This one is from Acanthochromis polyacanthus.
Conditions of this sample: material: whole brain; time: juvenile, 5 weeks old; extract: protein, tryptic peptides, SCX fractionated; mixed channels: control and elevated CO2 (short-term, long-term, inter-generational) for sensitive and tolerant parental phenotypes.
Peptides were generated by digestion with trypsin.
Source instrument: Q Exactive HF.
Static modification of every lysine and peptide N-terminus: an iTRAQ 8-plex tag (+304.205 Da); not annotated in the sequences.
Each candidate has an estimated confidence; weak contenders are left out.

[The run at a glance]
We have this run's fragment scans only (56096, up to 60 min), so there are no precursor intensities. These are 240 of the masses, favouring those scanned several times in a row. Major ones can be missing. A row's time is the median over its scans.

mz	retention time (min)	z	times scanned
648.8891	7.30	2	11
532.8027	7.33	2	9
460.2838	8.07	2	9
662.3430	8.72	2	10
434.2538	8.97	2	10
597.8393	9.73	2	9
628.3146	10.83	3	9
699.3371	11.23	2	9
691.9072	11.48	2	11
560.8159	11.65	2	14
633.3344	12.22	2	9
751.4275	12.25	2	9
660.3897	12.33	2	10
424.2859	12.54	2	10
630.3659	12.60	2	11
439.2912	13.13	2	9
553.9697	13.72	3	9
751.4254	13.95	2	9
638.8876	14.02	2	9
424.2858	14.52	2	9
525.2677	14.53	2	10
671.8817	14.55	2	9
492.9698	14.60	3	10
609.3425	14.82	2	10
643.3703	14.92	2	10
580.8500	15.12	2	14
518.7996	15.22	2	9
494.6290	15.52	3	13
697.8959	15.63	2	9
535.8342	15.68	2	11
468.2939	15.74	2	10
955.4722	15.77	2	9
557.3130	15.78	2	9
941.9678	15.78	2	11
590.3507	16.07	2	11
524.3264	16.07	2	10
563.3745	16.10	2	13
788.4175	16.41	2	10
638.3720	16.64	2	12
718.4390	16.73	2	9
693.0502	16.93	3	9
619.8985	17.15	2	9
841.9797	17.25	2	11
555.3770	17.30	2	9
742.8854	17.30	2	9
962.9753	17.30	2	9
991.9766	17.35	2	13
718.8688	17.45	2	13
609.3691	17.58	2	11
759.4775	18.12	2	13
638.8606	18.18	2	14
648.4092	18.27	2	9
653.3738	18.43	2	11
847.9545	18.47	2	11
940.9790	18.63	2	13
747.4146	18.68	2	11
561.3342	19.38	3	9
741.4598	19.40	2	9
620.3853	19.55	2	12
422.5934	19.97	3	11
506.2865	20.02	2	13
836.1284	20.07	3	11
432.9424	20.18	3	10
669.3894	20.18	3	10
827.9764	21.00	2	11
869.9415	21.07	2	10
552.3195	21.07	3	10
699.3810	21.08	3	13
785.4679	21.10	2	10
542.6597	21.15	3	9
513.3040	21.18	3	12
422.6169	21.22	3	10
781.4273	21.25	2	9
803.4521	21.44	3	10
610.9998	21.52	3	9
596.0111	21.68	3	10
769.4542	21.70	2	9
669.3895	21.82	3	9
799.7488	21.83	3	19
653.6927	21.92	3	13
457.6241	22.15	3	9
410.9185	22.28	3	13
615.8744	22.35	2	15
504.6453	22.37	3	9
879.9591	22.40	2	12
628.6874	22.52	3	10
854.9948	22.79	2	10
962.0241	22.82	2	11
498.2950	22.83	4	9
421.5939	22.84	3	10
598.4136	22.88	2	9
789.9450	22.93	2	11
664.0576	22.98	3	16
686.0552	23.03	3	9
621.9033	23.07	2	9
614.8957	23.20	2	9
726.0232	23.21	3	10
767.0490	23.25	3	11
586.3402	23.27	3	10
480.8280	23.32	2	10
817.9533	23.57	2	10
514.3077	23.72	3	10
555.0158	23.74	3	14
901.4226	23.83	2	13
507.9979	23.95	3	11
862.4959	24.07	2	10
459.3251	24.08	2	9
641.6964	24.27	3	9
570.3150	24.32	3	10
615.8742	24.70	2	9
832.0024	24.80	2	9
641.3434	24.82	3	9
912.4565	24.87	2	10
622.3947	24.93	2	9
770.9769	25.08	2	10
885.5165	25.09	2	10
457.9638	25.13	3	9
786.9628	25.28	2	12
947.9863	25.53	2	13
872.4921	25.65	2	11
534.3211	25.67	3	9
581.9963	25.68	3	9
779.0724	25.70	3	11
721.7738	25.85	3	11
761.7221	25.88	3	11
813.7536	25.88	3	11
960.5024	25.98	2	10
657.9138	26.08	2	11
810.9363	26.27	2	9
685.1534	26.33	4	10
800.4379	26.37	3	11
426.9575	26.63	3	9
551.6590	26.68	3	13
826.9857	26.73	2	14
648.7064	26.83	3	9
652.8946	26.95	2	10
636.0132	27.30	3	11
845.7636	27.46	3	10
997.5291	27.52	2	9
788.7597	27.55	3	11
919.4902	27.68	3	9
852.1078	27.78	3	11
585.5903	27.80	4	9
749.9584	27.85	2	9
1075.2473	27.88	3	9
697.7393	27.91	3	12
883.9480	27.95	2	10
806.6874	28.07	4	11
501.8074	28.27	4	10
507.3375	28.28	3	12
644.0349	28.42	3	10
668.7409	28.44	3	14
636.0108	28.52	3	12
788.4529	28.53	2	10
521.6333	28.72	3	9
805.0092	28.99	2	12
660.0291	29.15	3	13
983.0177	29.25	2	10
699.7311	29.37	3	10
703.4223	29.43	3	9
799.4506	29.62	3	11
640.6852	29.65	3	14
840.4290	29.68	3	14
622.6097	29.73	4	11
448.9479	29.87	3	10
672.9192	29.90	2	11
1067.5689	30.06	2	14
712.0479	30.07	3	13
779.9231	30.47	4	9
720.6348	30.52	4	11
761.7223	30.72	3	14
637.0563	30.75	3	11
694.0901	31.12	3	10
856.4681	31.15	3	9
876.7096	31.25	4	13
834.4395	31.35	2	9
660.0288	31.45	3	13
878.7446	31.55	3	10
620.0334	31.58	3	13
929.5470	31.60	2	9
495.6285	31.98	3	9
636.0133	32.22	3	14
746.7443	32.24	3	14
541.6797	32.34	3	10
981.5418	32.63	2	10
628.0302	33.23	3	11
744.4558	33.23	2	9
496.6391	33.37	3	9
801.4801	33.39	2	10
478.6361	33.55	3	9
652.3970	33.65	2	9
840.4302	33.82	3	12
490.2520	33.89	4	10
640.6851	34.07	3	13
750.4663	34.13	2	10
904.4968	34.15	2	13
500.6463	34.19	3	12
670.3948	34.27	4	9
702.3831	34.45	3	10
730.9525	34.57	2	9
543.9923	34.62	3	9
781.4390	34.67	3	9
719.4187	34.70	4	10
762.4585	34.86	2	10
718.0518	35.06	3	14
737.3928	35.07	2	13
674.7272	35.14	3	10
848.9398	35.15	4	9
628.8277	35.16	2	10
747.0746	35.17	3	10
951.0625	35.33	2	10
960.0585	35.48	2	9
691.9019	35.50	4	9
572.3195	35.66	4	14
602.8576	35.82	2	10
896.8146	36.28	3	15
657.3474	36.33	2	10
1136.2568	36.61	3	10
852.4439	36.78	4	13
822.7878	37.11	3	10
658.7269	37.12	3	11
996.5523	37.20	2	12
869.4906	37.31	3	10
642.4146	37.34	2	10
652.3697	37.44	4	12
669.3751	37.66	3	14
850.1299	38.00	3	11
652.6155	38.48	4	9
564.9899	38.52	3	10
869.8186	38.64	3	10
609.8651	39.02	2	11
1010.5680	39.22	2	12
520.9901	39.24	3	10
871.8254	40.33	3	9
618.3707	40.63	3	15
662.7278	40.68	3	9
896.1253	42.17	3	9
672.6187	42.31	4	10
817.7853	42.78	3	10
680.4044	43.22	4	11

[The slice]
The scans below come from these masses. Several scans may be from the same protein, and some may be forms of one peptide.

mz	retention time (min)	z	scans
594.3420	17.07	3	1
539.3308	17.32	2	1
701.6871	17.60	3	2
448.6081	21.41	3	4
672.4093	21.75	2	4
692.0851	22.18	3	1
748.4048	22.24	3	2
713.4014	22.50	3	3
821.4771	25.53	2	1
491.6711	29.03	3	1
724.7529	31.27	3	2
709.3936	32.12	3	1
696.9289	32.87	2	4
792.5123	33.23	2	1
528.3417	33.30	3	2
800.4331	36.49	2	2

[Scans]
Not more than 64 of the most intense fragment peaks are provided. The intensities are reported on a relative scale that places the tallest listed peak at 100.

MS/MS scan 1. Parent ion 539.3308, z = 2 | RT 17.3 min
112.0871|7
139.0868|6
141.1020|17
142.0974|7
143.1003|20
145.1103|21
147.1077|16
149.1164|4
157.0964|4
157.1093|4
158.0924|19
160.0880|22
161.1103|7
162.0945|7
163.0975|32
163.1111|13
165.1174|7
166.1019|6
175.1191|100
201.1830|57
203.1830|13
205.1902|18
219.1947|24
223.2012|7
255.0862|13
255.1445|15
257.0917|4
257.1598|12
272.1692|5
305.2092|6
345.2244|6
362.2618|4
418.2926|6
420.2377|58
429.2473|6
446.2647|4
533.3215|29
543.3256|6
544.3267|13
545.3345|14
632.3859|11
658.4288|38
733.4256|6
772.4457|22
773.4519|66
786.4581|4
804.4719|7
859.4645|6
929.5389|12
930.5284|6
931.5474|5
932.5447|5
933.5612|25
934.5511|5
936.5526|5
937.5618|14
Leading candidate: DIVTAVR [confident, 99%]
Peak assignments: 175.12 [y1]; 420.24 [b1]; 658.43 [y6]; 533.32 [b2]; 158.09 [y1-NH3]; 545.33 [y5]; 257.16 [y2-NH3]; 632.39 [b3]; 112.09 [imm(R-NH3)]; 804.47 [b5]; 305.21 [cleaved tag]; 429.25 [y4-NH3]; 345.22 [y3]; 733.43 [b4]; 786.46 [b5-H2O]; 157.11 [y1-H2O]; 446.26 [y4]

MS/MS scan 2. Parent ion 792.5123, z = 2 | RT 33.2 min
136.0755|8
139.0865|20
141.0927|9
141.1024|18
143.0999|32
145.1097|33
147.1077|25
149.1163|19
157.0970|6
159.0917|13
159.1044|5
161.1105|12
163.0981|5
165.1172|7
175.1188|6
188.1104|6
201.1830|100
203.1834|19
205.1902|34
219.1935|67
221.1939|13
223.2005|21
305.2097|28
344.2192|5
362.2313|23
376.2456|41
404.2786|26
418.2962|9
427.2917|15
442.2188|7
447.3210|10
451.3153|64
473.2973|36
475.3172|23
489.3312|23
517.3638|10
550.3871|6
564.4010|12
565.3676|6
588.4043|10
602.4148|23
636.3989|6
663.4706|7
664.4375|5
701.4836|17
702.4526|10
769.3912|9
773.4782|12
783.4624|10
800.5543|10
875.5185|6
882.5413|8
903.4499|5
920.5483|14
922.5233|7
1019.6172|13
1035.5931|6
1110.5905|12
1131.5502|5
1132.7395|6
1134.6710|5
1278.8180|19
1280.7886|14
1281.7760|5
Leading candidate: GLLNAFVIK isolated at M+1 [confident, 99%]
Peak assignments: 451.32 [y1]; 305.21 [cleaved tag]; 475.32 [b2]; 362.23 [b1]; 920.55 [b6]; 1019.62 [b7]; 564.40 [y2]; 773.48 [b5]; 447.32 [a2]; 702.45 [b4]; 588.40 [b3]; 663.47 [y3]

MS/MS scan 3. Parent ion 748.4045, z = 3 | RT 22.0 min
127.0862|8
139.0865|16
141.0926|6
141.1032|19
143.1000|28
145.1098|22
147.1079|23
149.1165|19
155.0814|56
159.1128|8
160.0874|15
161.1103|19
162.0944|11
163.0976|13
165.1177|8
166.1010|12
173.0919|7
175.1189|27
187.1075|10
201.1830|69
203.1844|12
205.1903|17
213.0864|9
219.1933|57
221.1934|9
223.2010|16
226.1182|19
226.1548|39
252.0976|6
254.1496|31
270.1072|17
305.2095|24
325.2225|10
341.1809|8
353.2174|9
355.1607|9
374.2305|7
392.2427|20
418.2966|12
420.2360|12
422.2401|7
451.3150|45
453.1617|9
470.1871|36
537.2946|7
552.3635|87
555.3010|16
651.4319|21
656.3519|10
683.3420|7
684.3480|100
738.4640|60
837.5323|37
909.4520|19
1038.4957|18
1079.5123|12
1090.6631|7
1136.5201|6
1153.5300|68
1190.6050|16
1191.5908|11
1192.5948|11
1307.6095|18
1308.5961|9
Leading candidate: SYEPQEDPGVVSVTK [confident, 99%]
Peak assignments: 684.35 [b3]; 552.36 [y2]; 1153.53 [b7]; 738.46 [y4]; 451.32 [y1]; 837.53 [y5]; 470.19 [int. PQED]; 254.15 [int. PGV]; 305.21 [cleaved tag]; 651.43 [y3]; 392.24 [b1]; 909.45 [b5]; 1307.61 [b9]; 1038.50 [b6]; 270.11 [int. DPG]; 555.30 [b2]; 656.35 [a3]; 353.22 [int. PGVV]; 355.16 [int. EPQ]; 537.29 [b2-H2O]; 1090.66 [y8]

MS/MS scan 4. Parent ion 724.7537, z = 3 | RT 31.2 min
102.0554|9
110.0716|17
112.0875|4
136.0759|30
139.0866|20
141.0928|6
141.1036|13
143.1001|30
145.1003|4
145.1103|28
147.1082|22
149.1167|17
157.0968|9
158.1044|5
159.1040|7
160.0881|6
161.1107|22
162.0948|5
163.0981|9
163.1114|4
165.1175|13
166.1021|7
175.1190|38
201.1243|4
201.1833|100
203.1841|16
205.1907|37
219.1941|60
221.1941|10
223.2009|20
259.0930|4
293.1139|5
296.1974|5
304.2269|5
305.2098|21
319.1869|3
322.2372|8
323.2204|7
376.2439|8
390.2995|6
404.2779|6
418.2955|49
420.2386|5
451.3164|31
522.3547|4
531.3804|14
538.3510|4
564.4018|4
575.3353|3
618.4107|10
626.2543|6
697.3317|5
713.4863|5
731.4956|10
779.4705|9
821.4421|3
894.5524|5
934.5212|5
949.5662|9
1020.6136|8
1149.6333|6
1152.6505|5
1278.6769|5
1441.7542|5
Leading candidate: LISLYEEAGIGKDR [confident, 99%]
Peak assignments: 418.30 [b1]; 175.12 [y1]; 136.08 [imm(Y)]; 305.21 [cleaved tag]; 531.38 [b2]; 618.41 [b3]; 731.50 [b4]; 102.06 [imm(E)]; 779.47 [y4]; 949.57 [y6]; 1020.61 [y7]; 1149.63 [y8]; 390.30 [a1]; 1278.68 [y9]; 1152.65 [b7]; 894.55 [b5]; 713.49 [b4-H2O]; 1441.75 [y10]; 112.09 [imm(R-NH3)]; 575.34 [y8^2]; 821.44 [y12^2]

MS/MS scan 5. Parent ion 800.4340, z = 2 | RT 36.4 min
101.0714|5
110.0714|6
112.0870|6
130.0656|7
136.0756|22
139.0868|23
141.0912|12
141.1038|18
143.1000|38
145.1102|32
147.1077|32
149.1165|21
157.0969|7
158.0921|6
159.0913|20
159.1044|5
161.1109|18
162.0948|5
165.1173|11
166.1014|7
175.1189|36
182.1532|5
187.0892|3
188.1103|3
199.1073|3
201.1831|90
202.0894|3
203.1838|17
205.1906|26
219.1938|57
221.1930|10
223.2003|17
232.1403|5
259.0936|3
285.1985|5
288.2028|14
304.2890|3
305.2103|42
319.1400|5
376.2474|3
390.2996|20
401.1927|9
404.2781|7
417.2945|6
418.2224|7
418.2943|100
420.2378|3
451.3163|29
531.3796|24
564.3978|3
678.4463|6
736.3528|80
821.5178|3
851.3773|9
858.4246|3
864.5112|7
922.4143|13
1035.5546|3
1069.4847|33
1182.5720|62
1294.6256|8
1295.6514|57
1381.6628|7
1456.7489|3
Leading candidate: IIFADGNFWGR [confident, 99%]
Peak assignments: 418.29 [b1]; 736.35 [y6]; 1182.57 [y10]; 305.21 [cleaved tag]; 175.12 [y1]; 1069.48 [y9]; 531.38 [b2]; 390.30 [a1]; 159.09 [imm(W)]; 922.41 [y8]; 401.19 [y3-NH3]; 851.38 [y7]; 418.22 [y3]; 864.51 [b5]; 112.09 [imm(R-NH3)]; 158.09 [y1-NH3]; 678.45 [b3]; 232.14 [y2]; 319.14 [int. GNF]

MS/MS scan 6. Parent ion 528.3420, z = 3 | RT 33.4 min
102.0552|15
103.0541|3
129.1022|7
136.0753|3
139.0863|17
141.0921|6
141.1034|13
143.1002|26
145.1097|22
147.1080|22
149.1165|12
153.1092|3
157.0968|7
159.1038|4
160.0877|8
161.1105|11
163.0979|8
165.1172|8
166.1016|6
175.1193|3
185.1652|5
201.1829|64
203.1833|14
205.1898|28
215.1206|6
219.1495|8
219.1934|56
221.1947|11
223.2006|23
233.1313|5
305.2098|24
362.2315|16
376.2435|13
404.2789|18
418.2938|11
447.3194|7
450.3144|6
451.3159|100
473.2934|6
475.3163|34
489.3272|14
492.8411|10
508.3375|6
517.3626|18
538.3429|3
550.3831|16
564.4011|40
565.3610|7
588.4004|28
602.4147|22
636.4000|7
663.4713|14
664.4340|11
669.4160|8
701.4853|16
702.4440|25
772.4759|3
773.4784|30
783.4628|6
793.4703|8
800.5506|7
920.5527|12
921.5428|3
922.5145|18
Leading candidate: GLLNAFVIK [confident, 99%]
Peak assignments: 451.32 [y1]; 564.40 [y2]; 475.32 [b2]; 773.48 [b5]; 588.40 [b3]; 702.44 [b4]; 305.21 [cleaved tag]; 362.23 [b1]; 663.47 [y3]; 920.55 [b6]; 447.32 [a2]

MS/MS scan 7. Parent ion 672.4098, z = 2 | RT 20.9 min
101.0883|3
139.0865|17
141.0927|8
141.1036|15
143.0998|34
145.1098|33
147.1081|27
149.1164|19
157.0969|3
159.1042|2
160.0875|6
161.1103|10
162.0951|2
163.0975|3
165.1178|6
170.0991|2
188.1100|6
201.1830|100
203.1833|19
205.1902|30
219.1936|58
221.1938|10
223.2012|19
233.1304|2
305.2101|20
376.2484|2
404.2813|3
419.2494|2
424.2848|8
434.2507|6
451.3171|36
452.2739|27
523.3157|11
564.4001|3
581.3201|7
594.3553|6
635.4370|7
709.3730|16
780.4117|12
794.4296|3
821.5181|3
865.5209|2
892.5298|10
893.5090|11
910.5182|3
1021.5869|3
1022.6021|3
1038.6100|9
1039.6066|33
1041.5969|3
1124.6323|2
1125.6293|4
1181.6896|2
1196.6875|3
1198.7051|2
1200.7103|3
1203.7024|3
Leading candidate: FAADAIK [confident, 99%]
Peak assignments: 451.32 [y1]; 452.27 [b1]; 305.21 [cleaved tag]; 709.37 [b4]; 780.41 [b5]; 523.32 [b2]; 893.51 [b6]; 892.53 [y6]; 424.28 [a1]; 635.44 [y3]; 594.36 [b3]; 821.52 [y5]; 564.40 [y2]

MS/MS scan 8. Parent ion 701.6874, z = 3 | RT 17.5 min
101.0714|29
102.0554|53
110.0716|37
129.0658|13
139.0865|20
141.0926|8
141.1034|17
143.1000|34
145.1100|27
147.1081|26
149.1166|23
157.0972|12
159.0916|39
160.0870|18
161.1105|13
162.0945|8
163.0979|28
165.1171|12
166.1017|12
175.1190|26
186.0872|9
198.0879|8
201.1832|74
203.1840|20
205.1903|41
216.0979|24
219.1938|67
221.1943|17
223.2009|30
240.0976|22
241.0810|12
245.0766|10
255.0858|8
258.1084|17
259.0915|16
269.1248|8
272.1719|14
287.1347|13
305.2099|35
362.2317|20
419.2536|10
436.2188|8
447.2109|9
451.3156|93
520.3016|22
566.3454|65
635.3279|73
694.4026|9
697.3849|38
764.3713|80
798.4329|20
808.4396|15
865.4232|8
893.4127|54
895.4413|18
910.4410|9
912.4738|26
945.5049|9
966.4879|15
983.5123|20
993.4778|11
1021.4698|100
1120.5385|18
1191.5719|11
Leading candidate: GGTDEEQVANTMDK [confident, 99%]
Peak assignments: 1021.47 [b7]; 451.32 [y1]; 764.37 [b5]; 635.33 [b4]; 566.35 [y2]; 893.41 [b6]; 102.06 [imm(E)]; 697.38 [y3]; 305.21 [cleaved tag]; 101.07 [imm(Q)]; 912.47 [y5]; 216.10 [int. NT]; 240.10 [int. EQ-H2O]; 520.30 [b3]; 983.51 [y6]; 362.23 [b1]; 798.43 [y4]; 895.44 [y5-NH3]; 1120.54 [b8]; 258.11 [int. EQ]; 259.09 [int. EE]; 966.49 [y6-NH3]; 287.13 [int. ANT]; 241.08 [int. EE-H2O]; 1191.57 [b9]; 993.48 [a7]; 245.08 [int. DE]; 419.25 [b2]; 186.09 [int. AN]; 269.12 [int. ANT-H2O]; 198.09 [int. NT-H2O]; 865.42 [a6]

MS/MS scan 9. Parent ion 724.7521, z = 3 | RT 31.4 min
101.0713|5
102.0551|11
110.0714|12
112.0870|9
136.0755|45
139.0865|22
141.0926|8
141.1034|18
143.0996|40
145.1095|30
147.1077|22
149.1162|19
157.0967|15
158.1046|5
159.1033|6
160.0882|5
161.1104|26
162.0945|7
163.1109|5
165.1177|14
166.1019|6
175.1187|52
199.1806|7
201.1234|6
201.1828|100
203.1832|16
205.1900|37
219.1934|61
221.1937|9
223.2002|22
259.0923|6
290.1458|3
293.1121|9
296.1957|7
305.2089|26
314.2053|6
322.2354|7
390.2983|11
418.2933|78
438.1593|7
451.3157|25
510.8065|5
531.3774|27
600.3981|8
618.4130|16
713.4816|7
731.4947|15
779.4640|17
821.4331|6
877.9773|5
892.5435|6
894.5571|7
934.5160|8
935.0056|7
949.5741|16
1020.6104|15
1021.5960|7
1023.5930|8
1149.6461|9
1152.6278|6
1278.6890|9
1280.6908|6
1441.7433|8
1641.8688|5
The same precursor as scan 4 and at about the same time. The peaks in common include that scan's y1, y4, y6, y7, y8, y9, y10 and y12^2.
Leading candidate: LISLYEEAGIGKDR [confident, 99%]
Peak assignments: 418.29 [b1]; 175.12 [y1]; 136.08 [imm(Y)]; 531.38 [b2]; 305.21 [cleaved tag]; 779.46 [y4]; 949.57 [y6]; 618.41 [b3]; 731.49 [b4]; 1020.61 [y7]; 390.30 [a1]; 102.06 [imm(E)]; 1149.65 [y8]; 1278.69 [y9]; 112.09 [imm(R-NH3)]; 1023.59 [b6]; 1441.74 [y10]; 600.40 [b3-H2O]; 296.20 [int. ISL-H2O]; 894.56 [b5]; 713.48 [b4-H2O]; 892.54 [y5]; 821.43 [y12^2]; 1280.69 [b9]; 314.21 [int. ISL]; 1152.63 [b7]; 510.81 [y7^2]; 877.98 [y13^2]; 1641.87 [y12]; 290.15 [y2]

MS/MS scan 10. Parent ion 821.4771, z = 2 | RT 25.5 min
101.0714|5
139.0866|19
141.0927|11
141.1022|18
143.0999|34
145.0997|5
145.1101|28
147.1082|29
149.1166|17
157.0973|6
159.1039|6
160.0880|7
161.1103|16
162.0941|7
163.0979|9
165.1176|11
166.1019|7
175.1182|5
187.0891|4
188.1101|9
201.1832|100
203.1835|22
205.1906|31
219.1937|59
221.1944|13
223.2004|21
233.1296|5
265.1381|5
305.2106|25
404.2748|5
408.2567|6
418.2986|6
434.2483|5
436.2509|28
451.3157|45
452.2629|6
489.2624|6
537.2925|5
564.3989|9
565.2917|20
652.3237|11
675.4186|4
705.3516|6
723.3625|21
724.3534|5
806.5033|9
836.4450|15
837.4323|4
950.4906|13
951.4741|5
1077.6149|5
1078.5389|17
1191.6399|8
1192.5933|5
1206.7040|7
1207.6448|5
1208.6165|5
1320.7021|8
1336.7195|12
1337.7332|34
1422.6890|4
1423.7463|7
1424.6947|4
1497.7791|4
Leading candidate: MESALNQLK [confident, 99%]
Peak assignments: 451.32 [y1]; 436.25 [b1]; 305.21 [cleaved tag]; 723.36 [b4]; 565.29 [b2]; 1078.54 [b7]; 836.45 [b5]; 950.49 [b6]; 652.32 [b3]; 564.40 [y2]; 806.50 [y4]; 1191.64 [b8]; 1206.70 [y8]; 408.26 [a1]; 705.35 [b4-H2O]; 101.07 [imm(Q)]; 537.29 [a2]

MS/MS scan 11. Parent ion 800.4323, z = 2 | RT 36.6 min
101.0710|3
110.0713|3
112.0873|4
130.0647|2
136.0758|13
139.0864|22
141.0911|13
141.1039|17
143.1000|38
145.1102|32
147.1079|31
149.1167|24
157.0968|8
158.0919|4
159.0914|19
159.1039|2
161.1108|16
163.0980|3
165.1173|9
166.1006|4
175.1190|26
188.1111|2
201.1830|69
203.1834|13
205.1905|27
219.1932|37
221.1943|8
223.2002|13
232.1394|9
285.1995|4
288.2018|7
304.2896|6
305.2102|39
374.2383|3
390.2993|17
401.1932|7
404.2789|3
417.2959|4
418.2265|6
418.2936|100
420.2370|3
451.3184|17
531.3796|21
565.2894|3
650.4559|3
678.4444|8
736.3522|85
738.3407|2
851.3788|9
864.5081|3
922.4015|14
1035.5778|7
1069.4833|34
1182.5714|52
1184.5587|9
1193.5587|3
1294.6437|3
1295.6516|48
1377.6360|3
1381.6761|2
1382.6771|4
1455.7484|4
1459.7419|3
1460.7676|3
Same precursor as scan 5 and at about the same time. The peaks in common include that scan's y1, y2, y3, y6, y7, y8, y9 and y10.
Leading candidate: IIFADGNFWGR [confident, 99%]
Peak assignments: 418.29 [b1]; 736.35 [y6]; 1182.57 [y10]; 305.21 [cleaved tag]; 1069.48 [y9]; 175.12 [y1]; 531.38 [b2]; 159.09 [imm(W)]; 390.30 [a1]; 922.40 [y8]; 232.14 [y2]; 851.38 [y7]; 678.44 [b3]; 1035.58 [b7]; 401.19 [y3-NH3]; 418.23 [y3]; 158.09 [y1-NH3]; 112.09 [imm(R-NH3)]; 864.51 [b5]; 565.29 [y4]; 650.46 [a3]

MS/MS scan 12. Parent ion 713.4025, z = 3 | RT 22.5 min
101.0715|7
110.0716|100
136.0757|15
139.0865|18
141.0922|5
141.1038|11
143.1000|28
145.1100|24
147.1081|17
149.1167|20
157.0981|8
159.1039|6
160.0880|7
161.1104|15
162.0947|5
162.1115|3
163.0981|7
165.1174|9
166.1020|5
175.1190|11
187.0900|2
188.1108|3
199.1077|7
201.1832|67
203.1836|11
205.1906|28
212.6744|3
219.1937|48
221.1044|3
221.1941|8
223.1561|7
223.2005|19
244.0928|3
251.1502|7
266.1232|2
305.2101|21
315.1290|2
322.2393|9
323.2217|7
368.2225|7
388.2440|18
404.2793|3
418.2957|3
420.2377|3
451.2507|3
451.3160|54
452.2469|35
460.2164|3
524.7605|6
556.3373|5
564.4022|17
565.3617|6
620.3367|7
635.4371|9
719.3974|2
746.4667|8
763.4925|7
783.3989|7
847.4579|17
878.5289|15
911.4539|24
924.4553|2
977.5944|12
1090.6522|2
Leading candidate: M[Oxidation]PAYQHLVDQAIK [confident, 99%]
Peak assignments: 110.07 [imm(H)]; 451.32 [y1]; 452.25 [b1]; 911.45 [b5]; 305.21 [cleaved tag]; 564.40 [y2]; 847.46 [b5-CH4SO]; 136.08 [imm(Y)]; 878.53 [y5]; 977.59 [y6]; 635.44 [y3]; 746.47 [y4-NH3]; 783.40 [b4]; 101.07 [imm(Q)]; 620.34 [b3]; 763.49 [y4]; 524.76 [b6^2]; 556.34 [b3-CH4SO]; 460.22 [int. PAYQ]; 719.40 [b4-CH4SO]; 315.13 [int. DQA]

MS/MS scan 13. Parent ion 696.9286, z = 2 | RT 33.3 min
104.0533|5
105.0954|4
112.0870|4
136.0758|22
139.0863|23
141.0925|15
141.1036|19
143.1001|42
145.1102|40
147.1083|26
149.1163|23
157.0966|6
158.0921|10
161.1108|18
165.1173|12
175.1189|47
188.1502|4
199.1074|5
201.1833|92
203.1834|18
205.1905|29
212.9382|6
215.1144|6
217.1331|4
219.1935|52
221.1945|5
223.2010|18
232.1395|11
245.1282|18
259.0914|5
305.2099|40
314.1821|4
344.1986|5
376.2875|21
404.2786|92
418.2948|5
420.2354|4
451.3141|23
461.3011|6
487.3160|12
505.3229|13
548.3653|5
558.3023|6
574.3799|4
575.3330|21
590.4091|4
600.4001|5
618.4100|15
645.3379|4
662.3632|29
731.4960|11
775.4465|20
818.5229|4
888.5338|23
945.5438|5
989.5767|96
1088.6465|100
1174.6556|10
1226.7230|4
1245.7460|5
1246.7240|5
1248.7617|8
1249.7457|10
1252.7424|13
Leading candidate: VTLISPFVGR [confident, 99%]
Peak assignments: 989.58 [y9]; 404.28 [b1]; 175.12 [y1]; 305.21 [cleaved tag]; 662.36 [y6]; 888.53 [y8]; 575.33 [y5]; 376.29 [a1]; 775.45 [y7]; 618.41 [b3]; 505.32 [b2]; 487.32 [b2-H2O]; 232.14 [y2]; 731.50 [b4]; 158.09 [y1-NH3]; 558.30 [y5-NH3]; 215.11 [y2-NH3]; 344.20 [int. PFV]; 600.40 [b3-H2O]; 590.41 [a3]; 112.09 [imm(R-NH3)]; 645.34 [y6-NH3]; 818.52 [b5]; 314.18 [y3-NH3]

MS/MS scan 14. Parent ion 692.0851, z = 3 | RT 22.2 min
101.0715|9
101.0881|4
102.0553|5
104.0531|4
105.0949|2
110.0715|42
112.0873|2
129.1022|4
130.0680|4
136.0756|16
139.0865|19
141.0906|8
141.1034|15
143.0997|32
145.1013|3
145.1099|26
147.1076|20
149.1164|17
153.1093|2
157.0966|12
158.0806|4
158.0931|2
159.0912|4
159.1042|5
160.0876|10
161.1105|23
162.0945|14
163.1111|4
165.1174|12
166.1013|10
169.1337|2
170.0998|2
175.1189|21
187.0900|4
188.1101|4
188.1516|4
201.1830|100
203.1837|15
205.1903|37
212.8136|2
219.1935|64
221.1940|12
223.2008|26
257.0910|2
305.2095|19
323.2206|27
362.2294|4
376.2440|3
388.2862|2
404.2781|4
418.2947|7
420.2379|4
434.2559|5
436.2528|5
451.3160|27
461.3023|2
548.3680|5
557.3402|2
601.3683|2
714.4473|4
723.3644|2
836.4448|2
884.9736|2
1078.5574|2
Compared with scan 10, this peptide measures about 432.29 Da heavier. The peaks in common include that scan's b1, b4, b5, b7 and y1.
Leading candidate: MESALNQLKK [fairly confident, 90%]
Peak assignments: 451.32 [y1]; 101.07 [imm(Q)]; 102.06 [imm(E)]; 436.25 [b1]; 104.05 [imm(M)]; 723.36 [b4]; 836.44 [b5]; 1078.56 [b7]

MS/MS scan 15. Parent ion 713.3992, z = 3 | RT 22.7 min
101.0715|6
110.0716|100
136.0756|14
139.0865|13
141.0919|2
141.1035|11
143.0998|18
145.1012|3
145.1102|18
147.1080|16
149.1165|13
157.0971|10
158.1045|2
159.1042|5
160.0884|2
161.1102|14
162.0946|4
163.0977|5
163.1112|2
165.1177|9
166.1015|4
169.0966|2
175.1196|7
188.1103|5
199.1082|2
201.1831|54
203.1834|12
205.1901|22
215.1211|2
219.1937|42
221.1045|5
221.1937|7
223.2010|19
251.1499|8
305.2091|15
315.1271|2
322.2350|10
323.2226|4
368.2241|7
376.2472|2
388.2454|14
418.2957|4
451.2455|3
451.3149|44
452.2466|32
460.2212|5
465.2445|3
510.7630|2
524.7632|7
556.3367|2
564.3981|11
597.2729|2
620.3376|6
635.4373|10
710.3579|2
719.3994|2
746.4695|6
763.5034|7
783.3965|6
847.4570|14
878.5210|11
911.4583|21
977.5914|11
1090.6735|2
The same precursor as scan 12 and at about the same time. The peaks in common include that scan's b5, b6^2, y1, y2, y3, y4, y5 and y6.
Leading candidate: M[Oxidation]PAYQHLVDQAIK [confident, 99%]
Peak assignments: 110.07 [imm(H)]; 451.31 [y1]; 452.25 [b1]; 911.46 [b5]; 305.21 [cleaved tag]; 847.46 [b5-CH4SO]; 136.08 [imm(Y)]; 564.40 [y2]; 878.52 [y5]; 977.59 [y6]; 635.44 [y3]; 763.50 [y4]; 524.76 [b6^2]; 746.47 [y4-NH3]; 101.07 [imm(Q)]; 783.40 [b4]; 620.34 [b3]; 460.22 [int. PAYQ]; 465.24 [int. HLVD]; 1090.67 [y7]; 719.40 [b4-CH4SO]; 710.36 [int. PAYQHL]; 556.34 [b3-CH4SO]; 315.13 [int. DQA]; 597.27 [int. PAYQH]

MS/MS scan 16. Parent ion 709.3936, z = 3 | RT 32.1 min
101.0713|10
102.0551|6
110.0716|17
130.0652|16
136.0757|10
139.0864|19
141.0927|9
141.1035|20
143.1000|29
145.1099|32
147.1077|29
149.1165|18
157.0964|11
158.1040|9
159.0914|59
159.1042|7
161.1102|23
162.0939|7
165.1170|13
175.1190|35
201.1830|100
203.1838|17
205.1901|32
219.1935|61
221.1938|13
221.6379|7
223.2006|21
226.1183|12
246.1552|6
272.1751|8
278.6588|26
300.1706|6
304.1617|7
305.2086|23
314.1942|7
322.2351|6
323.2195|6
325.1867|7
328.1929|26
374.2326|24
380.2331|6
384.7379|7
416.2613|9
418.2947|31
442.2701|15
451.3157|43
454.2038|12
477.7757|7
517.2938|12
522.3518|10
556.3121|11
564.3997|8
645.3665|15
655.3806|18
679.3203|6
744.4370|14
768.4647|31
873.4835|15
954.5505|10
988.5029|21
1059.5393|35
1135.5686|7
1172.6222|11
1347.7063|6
Leading candidate: HNVLWIADEVQTGLAR [confident, 99%]
Peak assignments: 159.09 [imm(W)]; 1059.54 [y10]; 175.12 [y1]; 768.46 [b4]; 328.19 [b3^2]; 278.66 [b2^2]; 988.50 [y9]; 655.38 [b3]; 110.07 [imm(H)]; 645.37 [y6]; 873.48 [y8]; 442.27 [b1]; 744.44 [y7]; 556.31 [b2]; 1172.62 [y11]; 101.07 [imm(Q)]; 954.55 [b5]; 416.26 [y4]; 221.64 [b1^2]; 384.74 [b4^2]; 477.78 [b5^2]; 102.06 [imm(E)]; 246.16 [y2]

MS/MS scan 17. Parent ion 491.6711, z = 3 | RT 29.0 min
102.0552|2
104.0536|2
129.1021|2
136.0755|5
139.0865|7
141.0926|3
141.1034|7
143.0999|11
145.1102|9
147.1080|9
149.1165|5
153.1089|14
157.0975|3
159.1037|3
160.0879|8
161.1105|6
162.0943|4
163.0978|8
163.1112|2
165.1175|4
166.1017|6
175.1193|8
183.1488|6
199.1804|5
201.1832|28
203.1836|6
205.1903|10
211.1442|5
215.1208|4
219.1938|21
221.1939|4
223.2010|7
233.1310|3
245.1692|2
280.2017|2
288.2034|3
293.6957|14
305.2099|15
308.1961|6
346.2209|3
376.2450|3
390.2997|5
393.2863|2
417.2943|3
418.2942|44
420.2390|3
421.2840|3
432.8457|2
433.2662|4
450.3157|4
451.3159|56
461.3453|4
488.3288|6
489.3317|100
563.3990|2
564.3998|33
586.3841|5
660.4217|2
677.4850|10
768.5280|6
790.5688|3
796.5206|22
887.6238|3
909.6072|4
Leading candidate: LAPPLIIK [confident, 99%]
Peak assignments: 489.33 [b2]; 451.32 [y1]; 418.29 [b1]; 564.40 [y2]; 796.52 [b5]; 305.21 [cleaved tag]; 677.49 [y3]; 768.53 [a5]; 183.15 [int. PL-CO]; 308.20 [int. PPL]; 586.38 [b3]; 211.14 [int. PL]; 390.30 [a1]; 909.61 [b6]; 887.62 [y5]; 790.57 [y4]

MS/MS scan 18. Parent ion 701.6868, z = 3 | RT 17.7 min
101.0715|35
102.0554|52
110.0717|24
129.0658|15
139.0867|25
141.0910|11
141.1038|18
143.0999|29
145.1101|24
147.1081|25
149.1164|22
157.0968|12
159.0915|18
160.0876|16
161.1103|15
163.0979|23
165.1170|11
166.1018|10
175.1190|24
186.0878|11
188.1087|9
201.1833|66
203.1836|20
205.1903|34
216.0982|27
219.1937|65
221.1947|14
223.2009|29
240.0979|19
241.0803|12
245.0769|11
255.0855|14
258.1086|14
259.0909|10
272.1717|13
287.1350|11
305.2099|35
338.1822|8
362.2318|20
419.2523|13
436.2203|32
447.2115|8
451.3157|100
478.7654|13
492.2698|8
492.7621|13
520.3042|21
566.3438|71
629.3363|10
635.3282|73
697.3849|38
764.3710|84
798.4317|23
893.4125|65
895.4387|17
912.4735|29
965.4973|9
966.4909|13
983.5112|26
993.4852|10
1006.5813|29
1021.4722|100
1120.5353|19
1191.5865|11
Same precursor as scan 8 and at about the same time. Shared peaks include scan 8's b8, b9, y1, y2, y3, y4, y5 and y6.
Leading candidate: GGTDEEQVANTMDK [confident, 99%]
Peak assignments: 1021.47 [b7]; 451.32 [y1]; 764.37 [b5]; 635.33 [b4]; 566.34 [y2]; 893.41 [b6]; 102.06 [imm(E)]; 697.38 [y3]; 101.07 [imm(Q)]; 305.21 [cleaved tag]; 912.47 [y5]; 216.10 [int. NT]; 983.51 [y6]; 798.43 [y4]; 520.30 [b3]; 362.23 [b1]; 240.10 [int. EQ-H2O]; 1120.54 [b8]; 258.11 [int. EQ]; 966.49 [y6-NH3]; 419.25 [b2]; 241.08 [int. EE-H2O]; 245.08 [int. DE]; 186.09 [int. AN]; 287.14 [int. ANT]; 1191.59 [b9]; 259.09 [int. EE]; 965.50 [y6-H2O]

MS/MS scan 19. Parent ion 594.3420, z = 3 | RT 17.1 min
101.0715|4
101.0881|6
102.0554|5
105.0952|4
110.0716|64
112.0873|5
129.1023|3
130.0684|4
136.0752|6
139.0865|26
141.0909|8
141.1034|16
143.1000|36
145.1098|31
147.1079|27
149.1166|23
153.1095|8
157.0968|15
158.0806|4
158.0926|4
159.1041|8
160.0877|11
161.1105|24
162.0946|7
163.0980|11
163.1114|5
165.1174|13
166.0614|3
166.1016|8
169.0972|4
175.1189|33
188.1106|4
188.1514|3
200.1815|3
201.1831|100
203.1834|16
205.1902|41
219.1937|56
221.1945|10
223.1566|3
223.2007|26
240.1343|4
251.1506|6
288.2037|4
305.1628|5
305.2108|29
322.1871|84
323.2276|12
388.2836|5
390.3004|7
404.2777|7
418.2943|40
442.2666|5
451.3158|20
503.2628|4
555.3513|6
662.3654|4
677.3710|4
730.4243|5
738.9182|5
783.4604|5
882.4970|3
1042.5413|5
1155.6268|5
Leading candidate: IHLDEKDFR [confident, 99%]
Peak assignments: 322.19 [y2]; 110.07 [imm(H)]; 418.29 [b1]; 175.12 [y1]; 305.21 [cleaved tag]; 390.30 [a1]; 555.35 [b2]; 783.46 [b4]; 112.09 [imm(R-NH3)]; 102.06 [imm(E)]; 730.42 [b7^2]; 305.16 [y2-NH3]; 677.37 [int. DEK]; 158.09 [y1-NH3]

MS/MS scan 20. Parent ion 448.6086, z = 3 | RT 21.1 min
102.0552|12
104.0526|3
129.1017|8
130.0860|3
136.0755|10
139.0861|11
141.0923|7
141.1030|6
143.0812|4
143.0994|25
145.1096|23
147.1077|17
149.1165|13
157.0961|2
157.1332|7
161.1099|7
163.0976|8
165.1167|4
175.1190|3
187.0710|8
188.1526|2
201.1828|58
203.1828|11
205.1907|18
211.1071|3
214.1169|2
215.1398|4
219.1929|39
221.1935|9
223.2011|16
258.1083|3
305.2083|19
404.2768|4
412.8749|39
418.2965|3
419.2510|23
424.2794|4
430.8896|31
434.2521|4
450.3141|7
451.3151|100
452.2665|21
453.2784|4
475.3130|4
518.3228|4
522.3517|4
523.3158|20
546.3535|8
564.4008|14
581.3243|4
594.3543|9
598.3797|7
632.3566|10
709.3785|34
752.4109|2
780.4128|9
Same neutral mass as scan 7, in a different charge state and at about the same time. The peaks in common include scan 7's b2, b3, b4, b5, y1 and y2.
Leading candidate: FAADAIK [fairly confident, 95%]
Peak assignments: 451.32 [y1]; 709.38 [b4]; 523.32 [b2]; 305.21 [cleaved tag]; 564.40 [y2]; 780.41 [b5]; 594.35 [b3]; 424.28 [a1]; 258.11 [int. AAD]

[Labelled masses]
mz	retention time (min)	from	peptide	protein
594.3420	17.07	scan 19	IHLDEKDFR	Transaldolase (A0A3Q1EC85)
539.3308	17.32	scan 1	DIVTAVR	Ornithine aminotransferase (A0A3Q1GDS3)
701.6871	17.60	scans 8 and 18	GGTDEEQVANTMDK	Transaldolase (A0A3Q1EC85)
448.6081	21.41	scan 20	FAADAIK	Transaldolase (A0A3Q1EC85)
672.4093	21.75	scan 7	FAADAIK	Transaldolase (A0A3Q1EC85)
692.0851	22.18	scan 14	MESALNQLKK	Transaldolase (A0A3Q1EC85)
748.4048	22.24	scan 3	SYEPQEDPGVVSVTK	Transaldolase (A0A3Q1EC85)
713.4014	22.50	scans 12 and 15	M[Oxidation]PAYQHLVDQAIK	Transaldolase (A0A3Q1EC85)
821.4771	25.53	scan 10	MESALNQLK	Transaldolase (A0A3Q1EC85)
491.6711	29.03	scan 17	LAPPLIIK	Ornithine aminotransferase (A0A3Q1GDS3)
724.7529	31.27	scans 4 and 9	LISLYEEAGIGKDR	Transaldolase (A0A3Q1EC85)
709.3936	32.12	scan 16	HNVLWIADEVQTGLAR	Ornithine aminotransferase (A0A3Q1GDS3)
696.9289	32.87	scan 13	VTLISPFVGR	Transaldolase (A0A3Q1EC85)
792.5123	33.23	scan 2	GLLNAFVIK isolated at M+1	Ornithine aminotransferase (A0A3Q1GDS3)
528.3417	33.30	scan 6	GLLNAFVIK	Ornithine aminotransferase (A0A3Q1GDS3)
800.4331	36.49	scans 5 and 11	IIFADGNFWGR	Ornithine aminotransferase (A0A3Q1GDS3)

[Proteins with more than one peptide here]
- Scans 1, 2, 5, 6, 11, 16 and 17: 5 peptides of Ornithine aminotransferase (A0A3Q1GDS3). These scans cover residues 175-185, 261-276, 371-377, 380-388 and 419-426 of its 444 residues.
- Scans 3, 4, 7, 8, 9, 10, 12, 13, 14, 15, 18, 19 and 20: 9 peptides of Transaldolase (A0A3Q1EC85). These scans cover residues 12-21, 56-68, 74-87, 126-139, 184-193, 206-220, 288-296 and 316-322 of its 337 residues.